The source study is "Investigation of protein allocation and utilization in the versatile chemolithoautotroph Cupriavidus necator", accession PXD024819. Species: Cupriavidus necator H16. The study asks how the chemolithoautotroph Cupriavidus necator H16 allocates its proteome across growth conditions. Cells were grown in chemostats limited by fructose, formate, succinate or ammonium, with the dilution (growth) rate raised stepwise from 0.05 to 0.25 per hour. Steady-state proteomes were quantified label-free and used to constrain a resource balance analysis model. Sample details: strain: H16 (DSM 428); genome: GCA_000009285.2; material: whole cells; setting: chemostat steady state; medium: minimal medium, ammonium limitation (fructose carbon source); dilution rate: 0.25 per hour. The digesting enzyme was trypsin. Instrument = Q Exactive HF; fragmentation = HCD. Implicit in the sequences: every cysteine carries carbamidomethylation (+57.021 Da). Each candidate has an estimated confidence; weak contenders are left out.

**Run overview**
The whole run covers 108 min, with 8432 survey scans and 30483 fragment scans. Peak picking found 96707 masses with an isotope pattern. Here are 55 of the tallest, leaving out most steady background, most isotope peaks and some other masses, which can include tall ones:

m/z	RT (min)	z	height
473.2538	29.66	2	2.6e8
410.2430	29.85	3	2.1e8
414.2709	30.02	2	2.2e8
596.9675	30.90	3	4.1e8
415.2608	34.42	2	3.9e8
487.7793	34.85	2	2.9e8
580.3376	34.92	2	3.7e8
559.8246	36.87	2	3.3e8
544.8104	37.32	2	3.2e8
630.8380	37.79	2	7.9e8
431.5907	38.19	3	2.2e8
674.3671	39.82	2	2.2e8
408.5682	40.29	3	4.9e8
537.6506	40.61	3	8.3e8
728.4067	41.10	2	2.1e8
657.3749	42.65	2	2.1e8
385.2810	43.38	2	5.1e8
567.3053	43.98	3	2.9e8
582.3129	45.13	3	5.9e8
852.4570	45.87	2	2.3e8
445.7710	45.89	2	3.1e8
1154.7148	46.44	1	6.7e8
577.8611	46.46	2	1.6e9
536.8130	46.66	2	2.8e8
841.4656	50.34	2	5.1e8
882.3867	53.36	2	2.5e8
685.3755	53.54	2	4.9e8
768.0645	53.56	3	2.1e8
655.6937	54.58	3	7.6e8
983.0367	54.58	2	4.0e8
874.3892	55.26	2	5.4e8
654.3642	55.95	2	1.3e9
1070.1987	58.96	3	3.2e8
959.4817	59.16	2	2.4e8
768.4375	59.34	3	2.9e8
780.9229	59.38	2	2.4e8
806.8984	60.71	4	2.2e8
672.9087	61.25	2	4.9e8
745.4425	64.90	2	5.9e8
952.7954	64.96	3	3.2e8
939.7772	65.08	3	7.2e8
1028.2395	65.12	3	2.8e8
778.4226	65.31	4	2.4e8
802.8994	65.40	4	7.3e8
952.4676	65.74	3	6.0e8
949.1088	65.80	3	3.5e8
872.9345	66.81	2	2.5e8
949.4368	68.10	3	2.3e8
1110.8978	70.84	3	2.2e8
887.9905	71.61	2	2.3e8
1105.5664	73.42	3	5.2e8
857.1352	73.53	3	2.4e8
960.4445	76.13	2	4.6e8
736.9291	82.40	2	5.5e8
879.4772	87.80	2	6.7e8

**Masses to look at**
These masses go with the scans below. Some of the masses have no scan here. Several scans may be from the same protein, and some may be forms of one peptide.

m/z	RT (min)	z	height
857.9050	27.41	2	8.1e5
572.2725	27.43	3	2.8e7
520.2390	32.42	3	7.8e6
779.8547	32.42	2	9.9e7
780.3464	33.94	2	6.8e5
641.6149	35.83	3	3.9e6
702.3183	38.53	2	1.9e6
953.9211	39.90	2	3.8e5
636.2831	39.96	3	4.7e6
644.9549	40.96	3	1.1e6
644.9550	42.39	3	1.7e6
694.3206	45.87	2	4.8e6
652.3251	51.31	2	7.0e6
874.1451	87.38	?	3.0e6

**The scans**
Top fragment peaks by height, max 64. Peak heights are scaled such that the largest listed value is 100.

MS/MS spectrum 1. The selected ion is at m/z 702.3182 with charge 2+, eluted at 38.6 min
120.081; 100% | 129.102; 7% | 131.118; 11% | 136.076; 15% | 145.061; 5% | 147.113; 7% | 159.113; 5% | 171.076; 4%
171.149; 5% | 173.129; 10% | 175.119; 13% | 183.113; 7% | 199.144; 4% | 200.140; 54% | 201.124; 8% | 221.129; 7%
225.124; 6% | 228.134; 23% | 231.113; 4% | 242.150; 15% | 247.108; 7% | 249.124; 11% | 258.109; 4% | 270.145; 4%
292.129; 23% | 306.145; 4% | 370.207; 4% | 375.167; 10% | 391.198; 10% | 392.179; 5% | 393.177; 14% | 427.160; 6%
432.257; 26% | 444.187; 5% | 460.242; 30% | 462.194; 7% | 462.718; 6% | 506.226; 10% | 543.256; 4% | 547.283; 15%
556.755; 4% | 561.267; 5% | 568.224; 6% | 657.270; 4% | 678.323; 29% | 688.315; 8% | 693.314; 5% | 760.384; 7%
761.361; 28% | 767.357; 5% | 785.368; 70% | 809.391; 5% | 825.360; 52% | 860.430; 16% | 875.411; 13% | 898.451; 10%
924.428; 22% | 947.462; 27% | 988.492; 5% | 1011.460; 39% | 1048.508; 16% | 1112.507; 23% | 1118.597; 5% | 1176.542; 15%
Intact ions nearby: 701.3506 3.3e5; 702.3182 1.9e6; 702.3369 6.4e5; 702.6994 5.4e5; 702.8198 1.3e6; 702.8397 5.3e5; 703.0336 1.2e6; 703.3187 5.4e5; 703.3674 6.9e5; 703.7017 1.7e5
What each peak is:
ion	m/z
y1	175.119
y4	432.257
y5	547.283
y6	678.323
y7	825.360
y8	924.428
y8(2+)	462.718
y9	1011.460
y10	1112.507
y10(2+)	556.755
b2	145.061
b3	292.129
b4	393.177
y7-64	761.361
y8-64	860.430
y9-64	947.462
y10-64	1048.508
b4-18	375.167
b5-18	462.194
b6-18	561.267
p-18(2+)	693.314
SL-28 internal	173.129
SL-18 internal	183.113
SL internal	201.124
FT-28 internal	221.129
FT-18 internal	231.113
FT internal	249.124
GFT internal	306.145
Imm-F	120.081
Match: SGFTSVM(ox)MDGSLR
Estimated probability: 98%
From: Fructose-bisphosphate aldolase, chromosomal (cbbAC, Q59100) (or a close relative)
Probably mixed in: NLYDLPPEEDAK, 2+, precursor 702.34. Ions: y1 147.113, b2 228.134, b3 391.198, b4 506.226, y6 688.315, y7 785.368, y8 898.451, y10 1176.542

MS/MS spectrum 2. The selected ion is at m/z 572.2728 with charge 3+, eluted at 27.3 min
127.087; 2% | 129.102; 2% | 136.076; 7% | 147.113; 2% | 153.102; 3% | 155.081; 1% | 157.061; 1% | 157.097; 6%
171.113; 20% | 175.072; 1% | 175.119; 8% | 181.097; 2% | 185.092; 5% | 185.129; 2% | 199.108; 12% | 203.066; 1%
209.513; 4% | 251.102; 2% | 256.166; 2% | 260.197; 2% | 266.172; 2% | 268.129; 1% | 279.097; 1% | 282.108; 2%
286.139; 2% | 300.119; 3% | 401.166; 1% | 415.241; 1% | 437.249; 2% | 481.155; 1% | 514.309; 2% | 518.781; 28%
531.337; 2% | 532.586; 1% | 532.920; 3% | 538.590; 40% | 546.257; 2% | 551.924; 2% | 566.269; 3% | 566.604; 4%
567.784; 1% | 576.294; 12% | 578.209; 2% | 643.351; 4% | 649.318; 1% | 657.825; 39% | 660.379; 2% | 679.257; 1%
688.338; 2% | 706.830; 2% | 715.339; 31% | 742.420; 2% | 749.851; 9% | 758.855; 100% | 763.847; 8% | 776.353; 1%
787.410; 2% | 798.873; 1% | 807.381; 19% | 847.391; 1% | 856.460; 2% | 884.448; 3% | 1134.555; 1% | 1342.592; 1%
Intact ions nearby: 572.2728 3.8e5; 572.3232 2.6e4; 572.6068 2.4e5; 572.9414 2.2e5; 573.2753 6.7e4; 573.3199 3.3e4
What each peak is:
ion	m/z
y1	175.119
y4	531.337
y4(2+)	266.172
y5	660.379
y7(2+)	437.249
y8(2+)	518.781
y9(2+)	576.294
y10(2+)	657.825
y11(2+)	715.339
y12(2+)	758.855
y13(2+)	807.381
y13(3+)	538.590
b2	199.108
b3	286.139
b4	401.166
b6	679.257
y3-17	415.241
y4-17	514.309
y5-17	643.351
y6-17	742.420
y7-17	856.460
y9-17	1134.555
y9-17(2+)	567.784
y10-17(2+)	649.318
y11-17(2+)	706.830
y12-18(2+)	749.851
y13-17(2+)	798.873
b2-18	181.097
b3-18	268.129
a2	171.113
p-18(3+)	566.269
PS-28 internal	157.097
SD-28 internal	175.072
PS internal	185.092
SD internal	203.066
DY-28 internal	251.102
DY internal	279.097
PSD-18 internal	282.108
PSD internal	300.119
SDYD internal	481.155
PSDYD internal	578.209
Imm-Y	136.076
p-18(3+)+i	566.604
Match: TPSDYDYNVEVTRR
Estimated probability: 99%
From: Fructose-bisphosphate aldolase, chromosomal (cbbAC, Q59100)

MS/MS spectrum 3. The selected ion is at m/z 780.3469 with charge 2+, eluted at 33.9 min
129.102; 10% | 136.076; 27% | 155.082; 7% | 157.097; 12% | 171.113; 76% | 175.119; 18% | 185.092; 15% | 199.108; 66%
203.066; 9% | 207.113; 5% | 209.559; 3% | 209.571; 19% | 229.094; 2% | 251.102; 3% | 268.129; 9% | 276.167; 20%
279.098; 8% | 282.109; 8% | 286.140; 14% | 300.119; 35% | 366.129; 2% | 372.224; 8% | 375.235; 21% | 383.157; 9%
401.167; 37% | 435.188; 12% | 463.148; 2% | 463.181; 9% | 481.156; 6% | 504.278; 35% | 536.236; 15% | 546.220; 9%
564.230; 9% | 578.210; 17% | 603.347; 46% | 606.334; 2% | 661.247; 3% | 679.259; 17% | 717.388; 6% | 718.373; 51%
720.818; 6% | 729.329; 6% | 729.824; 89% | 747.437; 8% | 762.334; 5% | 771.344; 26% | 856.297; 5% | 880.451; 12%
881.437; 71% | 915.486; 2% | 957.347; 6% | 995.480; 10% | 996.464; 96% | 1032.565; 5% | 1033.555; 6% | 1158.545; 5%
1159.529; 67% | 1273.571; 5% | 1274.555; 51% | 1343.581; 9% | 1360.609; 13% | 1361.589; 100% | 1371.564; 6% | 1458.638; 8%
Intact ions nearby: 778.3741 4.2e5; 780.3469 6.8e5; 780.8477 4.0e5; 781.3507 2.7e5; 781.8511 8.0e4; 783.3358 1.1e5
Compared with scan 2, the neutral mass is about 155.12 Da lighter. The peaks in common include scan 2's b2, b3, b4, b6 and y1. Moved by the same mass, divided by the ion's charge: that scan's y13(2+) to 729.824 (y12(2+) here).
What each peak is:
ion	m/z
y1	175.119
y2	276.167
y3	375.235
y4	504.278
y5	603.347
y6	718.373
y7	881.437
y8	996.464
y9	1159.529
y10	1274.555
y11	1361.589
y12	1458.638
y12(2+)	729.824
b2	199.108
b3	286.140
b4	401.167
b5	564.230
b6	679.259
b8	957.347
y11-18	1343.581
y12-18(2+)	720.818
b3-18	268.129
b4-18	383.157
b5-18	546.220
b6-18	661.247
a2	171.113
a5	536.236
p-18(2+)	771.344
PS-28 internal	157.097
PS internal	185.092
SD internal	203.066
DY-28 internal	251.102
DY internal	279.098
PSD-18 internal	282.109
PSD internal	300.119
SDY internal	366.129
PSDY internal	463.181
SDYD internal	481.156
PSDYD internal	578.210
Imm-Y	136.076
Match: TPSDYDYN(deam)VEVTR
Estimated probability: 99%
From: Fructose-bisphosphate aldolase, chromosomal (cbbAC, Q59100)

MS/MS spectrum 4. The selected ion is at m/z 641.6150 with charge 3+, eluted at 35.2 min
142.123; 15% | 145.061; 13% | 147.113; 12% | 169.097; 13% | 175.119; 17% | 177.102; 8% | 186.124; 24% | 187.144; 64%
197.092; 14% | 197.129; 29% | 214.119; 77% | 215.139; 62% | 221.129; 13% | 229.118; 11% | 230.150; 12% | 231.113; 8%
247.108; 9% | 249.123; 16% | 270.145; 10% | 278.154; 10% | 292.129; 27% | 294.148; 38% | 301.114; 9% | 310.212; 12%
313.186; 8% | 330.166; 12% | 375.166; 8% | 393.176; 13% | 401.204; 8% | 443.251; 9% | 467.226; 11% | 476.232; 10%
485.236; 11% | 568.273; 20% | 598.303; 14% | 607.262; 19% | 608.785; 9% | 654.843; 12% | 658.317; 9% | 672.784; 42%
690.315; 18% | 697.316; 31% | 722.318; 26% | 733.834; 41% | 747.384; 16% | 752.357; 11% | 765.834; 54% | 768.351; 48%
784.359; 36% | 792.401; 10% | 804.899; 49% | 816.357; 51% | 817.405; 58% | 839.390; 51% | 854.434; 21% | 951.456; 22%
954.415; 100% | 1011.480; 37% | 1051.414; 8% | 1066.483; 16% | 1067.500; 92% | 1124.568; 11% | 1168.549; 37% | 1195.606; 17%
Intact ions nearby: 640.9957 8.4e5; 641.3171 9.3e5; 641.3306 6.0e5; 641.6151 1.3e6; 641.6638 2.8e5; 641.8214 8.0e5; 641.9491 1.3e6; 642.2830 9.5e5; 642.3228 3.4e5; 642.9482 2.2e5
Relative to scan 1, this peptide measures about 519.20 Da heavier. The peaks in common include that scan's b2, b3 and b4. Moved by the same mass, divided by the ion's charge: scan 1's y4 to 951.456 (y8 here), y5 to 1066.483 (y9 here), y8(2+) to 722.318 (y12(2+) here), y10(2+) to 816.357 (y14(2+) here).
What each peak is:
ion	m/z
y1	147.113
y2	294.148
y8	951.456
y8(2+)	476.232
y9	1066.483
y10(2+)	607.262
y11(2+)	672.784
y12(2+)	722.318
y13(2+)	765.834
y14(2+)	816.357
b2	145.061
b3	292.129
b4	393.176
y2-64	230.150
y8-18(2+)	467.226
y12-64(2+)	690.315
y13-64(2+)	733.834
y14-64(2+)	784.359
b4-18	375.166
Match: SGFTSVMM(ox)DGSLREDM(ox)K
Estimated probability: 95%
From: Fructose-bisphosphate aldolase, chromosomal (cbbAC, Q59100) (or a close relative)

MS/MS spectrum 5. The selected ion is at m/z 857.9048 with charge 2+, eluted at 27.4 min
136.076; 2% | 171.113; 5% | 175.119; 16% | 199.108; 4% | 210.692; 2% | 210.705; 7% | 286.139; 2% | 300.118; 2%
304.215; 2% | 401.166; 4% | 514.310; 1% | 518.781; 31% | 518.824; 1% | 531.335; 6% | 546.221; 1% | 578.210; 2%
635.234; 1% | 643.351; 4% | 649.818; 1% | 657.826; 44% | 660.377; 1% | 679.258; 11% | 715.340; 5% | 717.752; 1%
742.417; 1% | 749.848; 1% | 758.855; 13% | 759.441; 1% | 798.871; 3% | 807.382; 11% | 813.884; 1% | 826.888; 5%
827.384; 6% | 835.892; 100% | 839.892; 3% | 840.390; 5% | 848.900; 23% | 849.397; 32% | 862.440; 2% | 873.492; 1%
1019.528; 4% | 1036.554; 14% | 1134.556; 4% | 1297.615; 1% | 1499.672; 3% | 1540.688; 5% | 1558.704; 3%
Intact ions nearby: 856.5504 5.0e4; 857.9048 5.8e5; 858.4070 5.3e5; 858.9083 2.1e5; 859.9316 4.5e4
The same neutral mass as scan 2, at another charge and at about the same time. Recurring here: that scan's y1, y4, y5, y8(2+), y10(2+), y11(2+), y12(2+) and y13(2+).
What each peak is:
ion	m/z
y1	175.119
y4	531.335
y5	660.377
y6	759.441
y7	873.492
y8	1036.554
y8(2+)	518.781
y10(2+)	657.826
y11(2+)	715.340
y12(2+)	758.855
y13(2+)	807.382
b2	199.108
b3	286.139
b4	401.166
b6	679.258
b13	1540.688
y4-17	514.310
y5-17	643.351
y6-17	742.417
y8-17	1019.528
y9-17	1134.556
y10-17	1297.615
y12-17	1499.672
y12-18(2+)	749.848
y13-17(2+)	798.871
b5-18	546.221
a2	171.113
p-18(2+)	848.900
p-17(2+)	849.397
PSD internal	300.118
PSDYD internal	578.210
Imm-Y	136.076
Match: TPSDYDYNVEVTRR
Estimated probability: 99%
From: Fructose-bisphosphate aldolase, chromosomal (cbbAC, Q59100)

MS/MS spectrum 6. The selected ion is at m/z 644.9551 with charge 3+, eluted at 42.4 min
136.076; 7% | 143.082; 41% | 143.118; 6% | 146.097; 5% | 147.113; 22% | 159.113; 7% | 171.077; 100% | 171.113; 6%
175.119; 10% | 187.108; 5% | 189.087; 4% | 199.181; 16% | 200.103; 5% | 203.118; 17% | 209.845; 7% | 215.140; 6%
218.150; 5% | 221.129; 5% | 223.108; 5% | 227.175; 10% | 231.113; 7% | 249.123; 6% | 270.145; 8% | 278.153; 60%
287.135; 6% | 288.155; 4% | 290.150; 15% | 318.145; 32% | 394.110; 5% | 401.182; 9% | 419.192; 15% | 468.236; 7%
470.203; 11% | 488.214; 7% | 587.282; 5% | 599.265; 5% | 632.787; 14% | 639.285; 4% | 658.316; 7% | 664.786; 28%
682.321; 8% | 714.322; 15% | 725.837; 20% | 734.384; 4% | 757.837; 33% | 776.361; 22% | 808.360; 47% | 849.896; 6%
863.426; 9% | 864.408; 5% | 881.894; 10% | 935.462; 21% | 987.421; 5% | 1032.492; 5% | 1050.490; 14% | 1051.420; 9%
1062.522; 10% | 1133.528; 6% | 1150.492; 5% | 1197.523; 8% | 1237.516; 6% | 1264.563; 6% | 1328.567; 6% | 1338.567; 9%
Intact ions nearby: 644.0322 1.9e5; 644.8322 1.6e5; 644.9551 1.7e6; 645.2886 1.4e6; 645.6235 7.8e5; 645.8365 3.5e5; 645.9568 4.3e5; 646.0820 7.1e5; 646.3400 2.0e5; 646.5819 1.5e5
What each peak is:
ion	m/z
y1	147.113
y2	278.153
y8	935.462
y8(2+)	468.236
y9	1050.490
y10	1197.523
y10(2+)	599.265
y11	1328.567
y11(2+)	664.786
y12(2+)	714.322
y13(2+)	757.837
y14(2+)	808.360
y15(2+)	881.894
b2	171.077
b3	318.145
b4	419.192
y10-64	1133.528
y11-64	1264.563
y11-64(2+)	632.787
y12-64(2+)	682.321
y13-64(2+)	725.837
y14-64(2+)	776.361
y15-64(2+)	849.896
b4-18	401.182
b5-18	488.214
b6-18	587.282
b12-18	1237.516
a2	143.082
a3	290.150
p-17(3+)	639.285
SV-28 internal	159.113
SV internal	187.108
TS internal	189.087
FT-28 internal	221.129
FT-18 internal	231.113
FT internal	249.123
TSV-18 internal	270.145
TSV internal	288.155
MM(ox)D internal	394.110
Match: (+26)-SGFTSVMM(ox)DGSLREDMK
Estimated probability: 85%
From: Fructose-bisphosphate aldolase, chromosomal (cbbAC, Q59100) (or a close relative)

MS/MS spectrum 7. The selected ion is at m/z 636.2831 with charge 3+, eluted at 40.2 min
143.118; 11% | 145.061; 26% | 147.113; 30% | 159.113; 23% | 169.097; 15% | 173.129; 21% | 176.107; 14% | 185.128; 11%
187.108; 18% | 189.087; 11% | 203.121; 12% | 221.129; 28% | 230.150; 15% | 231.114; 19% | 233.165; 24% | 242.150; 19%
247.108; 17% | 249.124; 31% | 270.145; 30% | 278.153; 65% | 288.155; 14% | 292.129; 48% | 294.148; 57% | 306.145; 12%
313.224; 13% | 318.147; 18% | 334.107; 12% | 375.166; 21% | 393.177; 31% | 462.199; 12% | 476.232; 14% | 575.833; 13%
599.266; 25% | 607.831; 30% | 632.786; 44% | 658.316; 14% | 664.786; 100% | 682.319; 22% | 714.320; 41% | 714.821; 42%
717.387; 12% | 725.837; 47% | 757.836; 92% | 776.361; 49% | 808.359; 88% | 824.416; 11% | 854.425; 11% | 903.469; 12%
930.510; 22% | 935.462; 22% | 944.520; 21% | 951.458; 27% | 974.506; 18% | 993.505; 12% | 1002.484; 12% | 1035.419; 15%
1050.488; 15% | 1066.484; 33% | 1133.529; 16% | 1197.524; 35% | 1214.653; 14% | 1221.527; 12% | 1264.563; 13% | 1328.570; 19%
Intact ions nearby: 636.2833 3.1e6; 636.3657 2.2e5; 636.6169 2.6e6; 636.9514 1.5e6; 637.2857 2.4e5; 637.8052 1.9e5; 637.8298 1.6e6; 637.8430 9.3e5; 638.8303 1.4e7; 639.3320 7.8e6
Compared with scan 4, the neutral mass is about 16.00 Da lighter. Shared peaks include that scan's b2, b3, b4, y1, y2, y8, y8(2+) and y9. Moved by the same mass, divided by the ion's charge: scan 4's y10(2+) to 599.266, y11(2+) to 664.786, y12(2+) to 714.320, y13(2+) to 757.836, y14(2+) to 808.359.
What each peak is:
ion	m/z
y1	147.113
y2	294.148
y8	951.458
y8(2+)	476.232
y9	1066.484
y10	1197.524
y10(2+)	599.266
y11	1328.570
y11(2+)	664.786
y12(2+)	714.320
y13(2+)	757.836
y14(2+)	808.359
b2	145.061
b3	292.129
b4	393.177
y2-64	230.150
y9-64	1002.484
y10-64	1133.529
y11-64	1264.563
y11-64(2+)	632.786
y12-64(2+)	682.319
y13-64(2+)	725.837
y14-64(2+)	776.361
b4-18	375.166
b5-18	462.199
SV-28 internal	159.113
SV-18 internal	169.097
SV internal	187.108
TS internal	189.087
VM-28 internal	203.121
FT-28 internal	221.129
VM internal	231.114
FT internal	249.124
TSV-18 internal	270.145
TSV internal	288.155
GFT internal	306.145
SVM internal	318.147
y12(2+)+i	714.821
Match: SGFTSVMMDGSLREDM(ox)K
Estimated probability: 99%
From: Fructose-bisphosphate aldolase, chromosomal (cbbAC, Q59100) (or a close relative)

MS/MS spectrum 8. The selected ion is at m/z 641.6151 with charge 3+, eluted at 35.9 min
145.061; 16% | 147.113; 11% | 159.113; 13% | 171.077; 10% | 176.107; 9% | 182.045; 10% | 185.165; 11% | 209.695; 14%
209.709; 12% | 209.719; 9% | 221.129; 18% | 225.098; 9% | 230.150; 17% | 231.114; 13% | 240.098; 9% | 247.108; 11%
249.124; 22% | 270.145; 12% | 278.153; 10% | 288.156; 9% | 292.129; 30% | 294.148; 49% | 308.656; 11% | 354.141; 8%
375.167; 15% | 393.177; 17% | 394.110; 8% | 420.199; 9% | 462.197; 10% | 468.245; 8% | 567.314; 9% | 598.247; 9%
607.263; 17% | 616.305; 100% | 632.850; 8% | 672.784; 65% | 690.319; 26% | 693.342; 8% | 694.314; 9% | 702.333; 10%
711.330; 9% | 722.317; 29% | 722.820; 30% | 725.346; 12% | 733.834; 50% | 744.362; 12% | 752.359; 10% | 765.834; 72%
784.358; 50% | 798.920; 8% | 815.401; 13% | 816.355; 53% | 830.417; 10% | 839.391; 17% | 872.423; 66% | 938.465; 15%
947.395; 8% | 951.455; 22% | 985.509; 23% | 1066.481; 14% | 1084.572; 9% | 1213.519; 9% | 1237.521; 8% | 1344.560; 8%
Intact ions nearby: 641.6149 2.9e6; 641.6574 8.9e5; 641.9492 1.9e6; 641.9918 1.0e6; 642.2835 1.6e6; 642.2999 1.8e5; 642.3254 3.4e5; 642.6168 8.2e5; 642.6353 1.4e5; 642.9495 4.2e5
Same precursor as scan 4. Recurring here: that scan's y2, y8, y9, y10(2+), y11(2+), y12(2+), y13(2+) and y14(2+).
What each peak is:
ion	m/z
y1	147.113
y2	294.148
y5	694.314
y8	951.455
y9	1066.481
y10	1213.519
y10(2+)	607.263
y11	1344.560
y11(2+)	672.784
y12(2+)	722.317
y13(2+)	765.834
y14(2+)	816.355
b2	145.061
b3	292.129
b4	393.177
y2-64	230.150
y12-64(2+)	690.319
y13-64(2+)	733.834
y14-64(2+)	784.358
b4-18	375.167
b5-18	462.197
TSV-18 internal	270.145
TSV internal	288.156
MM(ox)D internal	394.110
y12(2+)+i	722.820
Match: SGFTSVMM(ox)DGSLREDM(ox)K
Estimated probability: 99%
From: Fructose-bisphosphate aldolase, chromosomal (cbbAC, Q59100) (or a close relative)

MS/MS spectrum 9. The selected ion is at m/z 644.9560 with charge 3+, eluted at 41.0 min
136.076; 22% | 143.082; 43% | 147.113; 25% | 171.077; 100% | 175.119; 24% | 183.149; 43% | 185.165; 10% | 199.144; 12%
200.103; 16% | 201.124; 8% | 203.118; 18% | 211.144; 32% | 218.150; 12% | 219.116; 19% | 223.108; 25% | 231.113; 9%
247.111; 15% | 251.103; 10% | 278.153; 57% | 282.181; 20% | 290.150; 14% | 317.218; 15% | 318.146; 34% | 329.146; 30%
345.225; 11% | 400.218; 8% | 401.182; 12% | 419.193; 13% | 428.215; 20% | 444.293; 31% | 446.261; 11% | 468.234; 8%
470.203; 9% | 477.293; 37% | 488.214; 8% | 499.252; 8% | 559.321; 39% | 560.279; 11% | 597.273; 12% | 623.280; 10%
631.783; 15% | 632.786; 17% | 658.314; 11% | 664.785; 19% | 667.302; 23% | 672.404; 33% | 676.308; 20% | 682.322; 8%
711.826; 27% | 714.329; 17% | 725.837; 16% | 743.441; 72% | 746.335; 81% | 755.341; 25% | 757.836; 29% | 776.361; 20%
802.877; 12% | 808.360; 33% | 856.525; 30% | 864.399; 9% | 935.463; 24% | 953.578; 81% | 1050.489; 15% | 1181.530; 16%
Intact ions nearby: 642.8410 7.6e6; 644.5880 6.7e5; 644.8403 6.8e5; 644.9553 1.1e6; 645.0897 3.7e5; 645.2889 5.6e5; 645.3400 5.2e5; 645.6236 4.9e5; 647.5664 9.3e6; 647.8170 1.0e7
The same precursor as scan 6. A modification may sit on another residue here, which would move the fragments between the two sites. The peaks in common include scan 6's y1, y2, y8, y8(2+), y9, y11(2+), y13(2+) and y14(2+).
What each peak is:
ion	m/z
y1	147.113
y2	278.153
y8	935.463
y8(2+)	468.234
y9	1050.489
y10	1181.530
y11(2+)	664.785
y13(2+)	757.836
y14(2+)	808.360
b2	171.077
b3	318.146
b4	419.193
y11-64(2+)	632.786
y13-64(2+)	725.837
y14-64(2+)	776.361
b4-18	401.182
b5-18	488.214
a2	143.082
a3	290.150
Match: (+26)-SGFTSVM(ox)MDGSLREDMK
Estimated probability: 80%
From: Fructose-bisphosphate aldolase, chromosomal (cbbAC, Q59100) (or a close relative), if the peptide is right

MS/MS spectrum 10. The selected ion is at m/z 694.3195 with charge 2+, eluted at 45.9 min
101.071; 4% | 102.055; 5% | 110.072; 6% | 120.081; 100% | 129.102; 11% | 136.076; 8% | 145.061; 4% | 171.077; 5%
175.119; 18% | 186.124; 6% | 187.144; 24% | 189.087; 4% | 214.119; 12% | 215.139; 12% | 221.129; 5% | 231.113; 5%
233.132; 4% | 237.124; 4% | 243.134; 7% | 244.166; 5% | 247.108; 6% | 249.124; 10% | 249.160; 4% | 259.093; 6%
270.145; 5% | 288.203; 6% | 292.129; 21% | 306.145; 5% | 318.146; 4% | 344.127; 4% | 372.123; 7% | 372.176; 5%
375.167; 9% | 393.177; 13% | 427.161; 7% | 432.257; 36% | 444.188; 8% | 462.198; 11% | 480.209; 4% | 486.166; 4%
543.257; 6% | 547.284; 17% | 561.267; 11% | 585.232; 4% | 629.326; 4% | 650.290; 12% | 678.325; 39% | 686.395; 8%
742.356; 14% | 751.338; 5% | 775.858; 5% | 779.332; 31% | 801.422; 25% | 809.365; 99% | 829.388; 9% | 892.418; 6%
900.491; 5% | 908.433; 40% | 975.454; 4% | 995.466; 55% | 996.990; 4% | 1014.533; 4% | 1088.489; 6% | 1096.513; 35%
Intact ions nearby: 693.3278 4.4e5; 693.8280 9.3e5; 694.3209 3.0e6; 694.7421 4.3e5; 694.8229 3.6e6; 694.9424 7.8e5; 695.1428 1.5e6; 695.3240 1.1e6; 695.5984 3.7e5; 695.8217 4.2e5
Compared with scan 1, the neutral mass is about 16.00 Da lighter. Recurring here: that scan's b2, b3, b4, y1, y4, y5 and y6. Shifted by that mass: that scan's y7 to 809.365, y8 to 908.433, y9 to 995.466, y10 to 1096.513.
What each peak is:
ion	m/z
y1	175.119
y2	288.203
y4	432.257
y5	547.284
y6	678.325
y7	809.365
y8	908.433
y9	995.466
y10	1096.513
b2	145.061
b3	292.129
b4	393.177
b5	480.209
b4-18	375.167
b5-18	462.198
b6-18	561.267
TS-18 internal	171.077
TS internal	189.087
FT-28 internal	221.129
FT-18 internal	231.113
FT internal	249.124
GFT internal	306.145
SVM internal	318.146
Imm-F	120.081
Match: SGFTSVMMDGSLR
Estimated probability: 99%
From: Fructose-bisphosphate aldolase, chromosomal (cbbAC, Q59100) (or a close relative)

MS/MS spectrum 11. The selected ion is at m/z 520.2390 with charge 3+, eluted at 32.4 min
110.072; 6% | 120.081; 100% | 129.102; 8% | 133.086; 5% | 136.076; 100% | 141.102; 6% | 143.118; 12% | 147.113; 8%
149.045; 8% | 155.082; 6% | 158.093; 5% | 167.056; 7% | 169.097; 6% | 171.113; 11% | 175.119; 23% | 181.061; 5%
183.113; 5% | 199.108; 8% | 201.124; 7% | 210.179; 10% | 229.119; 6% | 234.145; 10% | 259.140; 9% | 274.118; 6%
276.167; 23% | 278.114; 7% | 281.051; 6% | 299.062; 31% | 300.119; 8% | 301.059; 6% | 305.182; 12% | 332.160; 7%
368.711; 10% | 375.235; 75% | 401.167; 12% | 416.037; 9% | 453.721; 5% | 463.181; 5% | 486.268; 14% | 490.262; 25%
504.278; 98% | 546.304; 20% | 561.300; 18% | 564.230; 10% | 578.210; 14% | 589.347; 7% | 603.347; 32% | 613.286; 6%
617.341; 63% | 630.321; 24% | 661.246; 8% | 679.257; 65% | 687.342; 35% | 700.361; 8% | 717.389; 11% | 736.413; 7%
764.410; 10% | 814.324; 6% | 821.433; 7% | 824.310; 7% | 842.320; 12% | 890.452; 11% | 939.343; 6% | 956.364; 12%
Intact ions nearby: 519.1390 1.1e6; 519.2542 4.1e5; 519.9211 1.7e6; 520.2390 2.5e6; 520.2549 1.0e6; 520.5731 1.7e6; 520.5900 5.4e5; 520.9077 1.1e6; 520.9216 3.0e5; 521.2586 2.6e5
Against scan 3, this peptide measures about 0.98 Da lighter. Shared peaks include scan 3's b4, b5, b6, y1, y2, y3, y4 and y5. Shifted by that mass: scan 3's b8 to 956.364, y6 to 717.389.
What each peak is:
ion	m/z
y1	175.119
y2	276.167
y3	375.235
y4	504.278
y5	603.347
y6	717.389
b2	199.108
b4	401.167
b5	564.230
b6	679.257
b7	842.320
b8	956.364
y1-17	158.093
y2-17	259.140
y4-18	486.268
y6-17	700.361
b6-18	661.246
b7-18	824.310
b8-17	939.343
a2	171.113
a7	814.324
VT-18 internal	183.113
VT internal	201.124
VE internal	229.119
YN internal	278.114
PSD internal	300.119
PSDY internal	463.181
PSDYD internal	578.210
Imm-Y	136.076
Match: TPSDYDYNVEVTR
Estimated probability: 99%
From: Fructose-bisphosphate aldolase, chromosomal (cbbAC, Q59100)

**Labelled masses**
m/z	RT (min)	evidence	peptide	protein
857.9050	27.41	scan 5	TPSDYDYNVEVTRR	cbbAC
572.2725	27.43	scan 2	TPSDYDYNVEVTRR	cbbAC
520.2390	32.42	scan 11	TPSDYDYNVEVTR	cbbAC
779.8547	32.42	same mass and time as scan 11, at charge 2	TPSDYDYNVEVTR	cbbAC
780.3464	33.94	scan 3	TPSDYDYN(deam)VEVTR	cbbAC
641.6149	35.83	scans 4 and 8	SGFTSVMM(ox)DGSLREDM(ox)K	cbbAC (or a close relative)
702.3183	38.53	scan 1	SGFTSVM(ox)MDGSLR	cbbAC (or a close relative)
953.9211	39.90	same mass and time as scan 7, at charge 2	SGFTSVMMDGSLREDM(ox)K	cbbAC (or a close relative)
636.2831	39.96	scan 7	SGFTSVMMDGSLREDM(ox)K	cbbAC (or a close relative)
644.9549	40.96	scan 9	(+26)-SGFTSVM(ox)MDGSLREDMK (uncertain)	cbbAC (or a close relative), if the peptide is right
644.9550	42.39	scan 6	(+26)-SGFTSVMM(ox)DGSLREDMK	cbbAC (or a close relative)
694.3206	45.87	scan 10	SGFTSVMMDGSLR	cbbAC (or a close relative)
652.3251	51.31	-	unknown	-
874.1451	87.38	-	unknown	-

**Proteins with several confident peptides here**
- Scans 1, 2, 3, 4, 5, 6, 7, 8, 10 and 11: 4 peptides of Fructose-bisphosphate aldolase, chromosomal (cbbAC, Q59100). These scans cover residues 97-127 of its 345 residues. 2 of the peptides could also come from a close relative. Scan 9 may belong here too.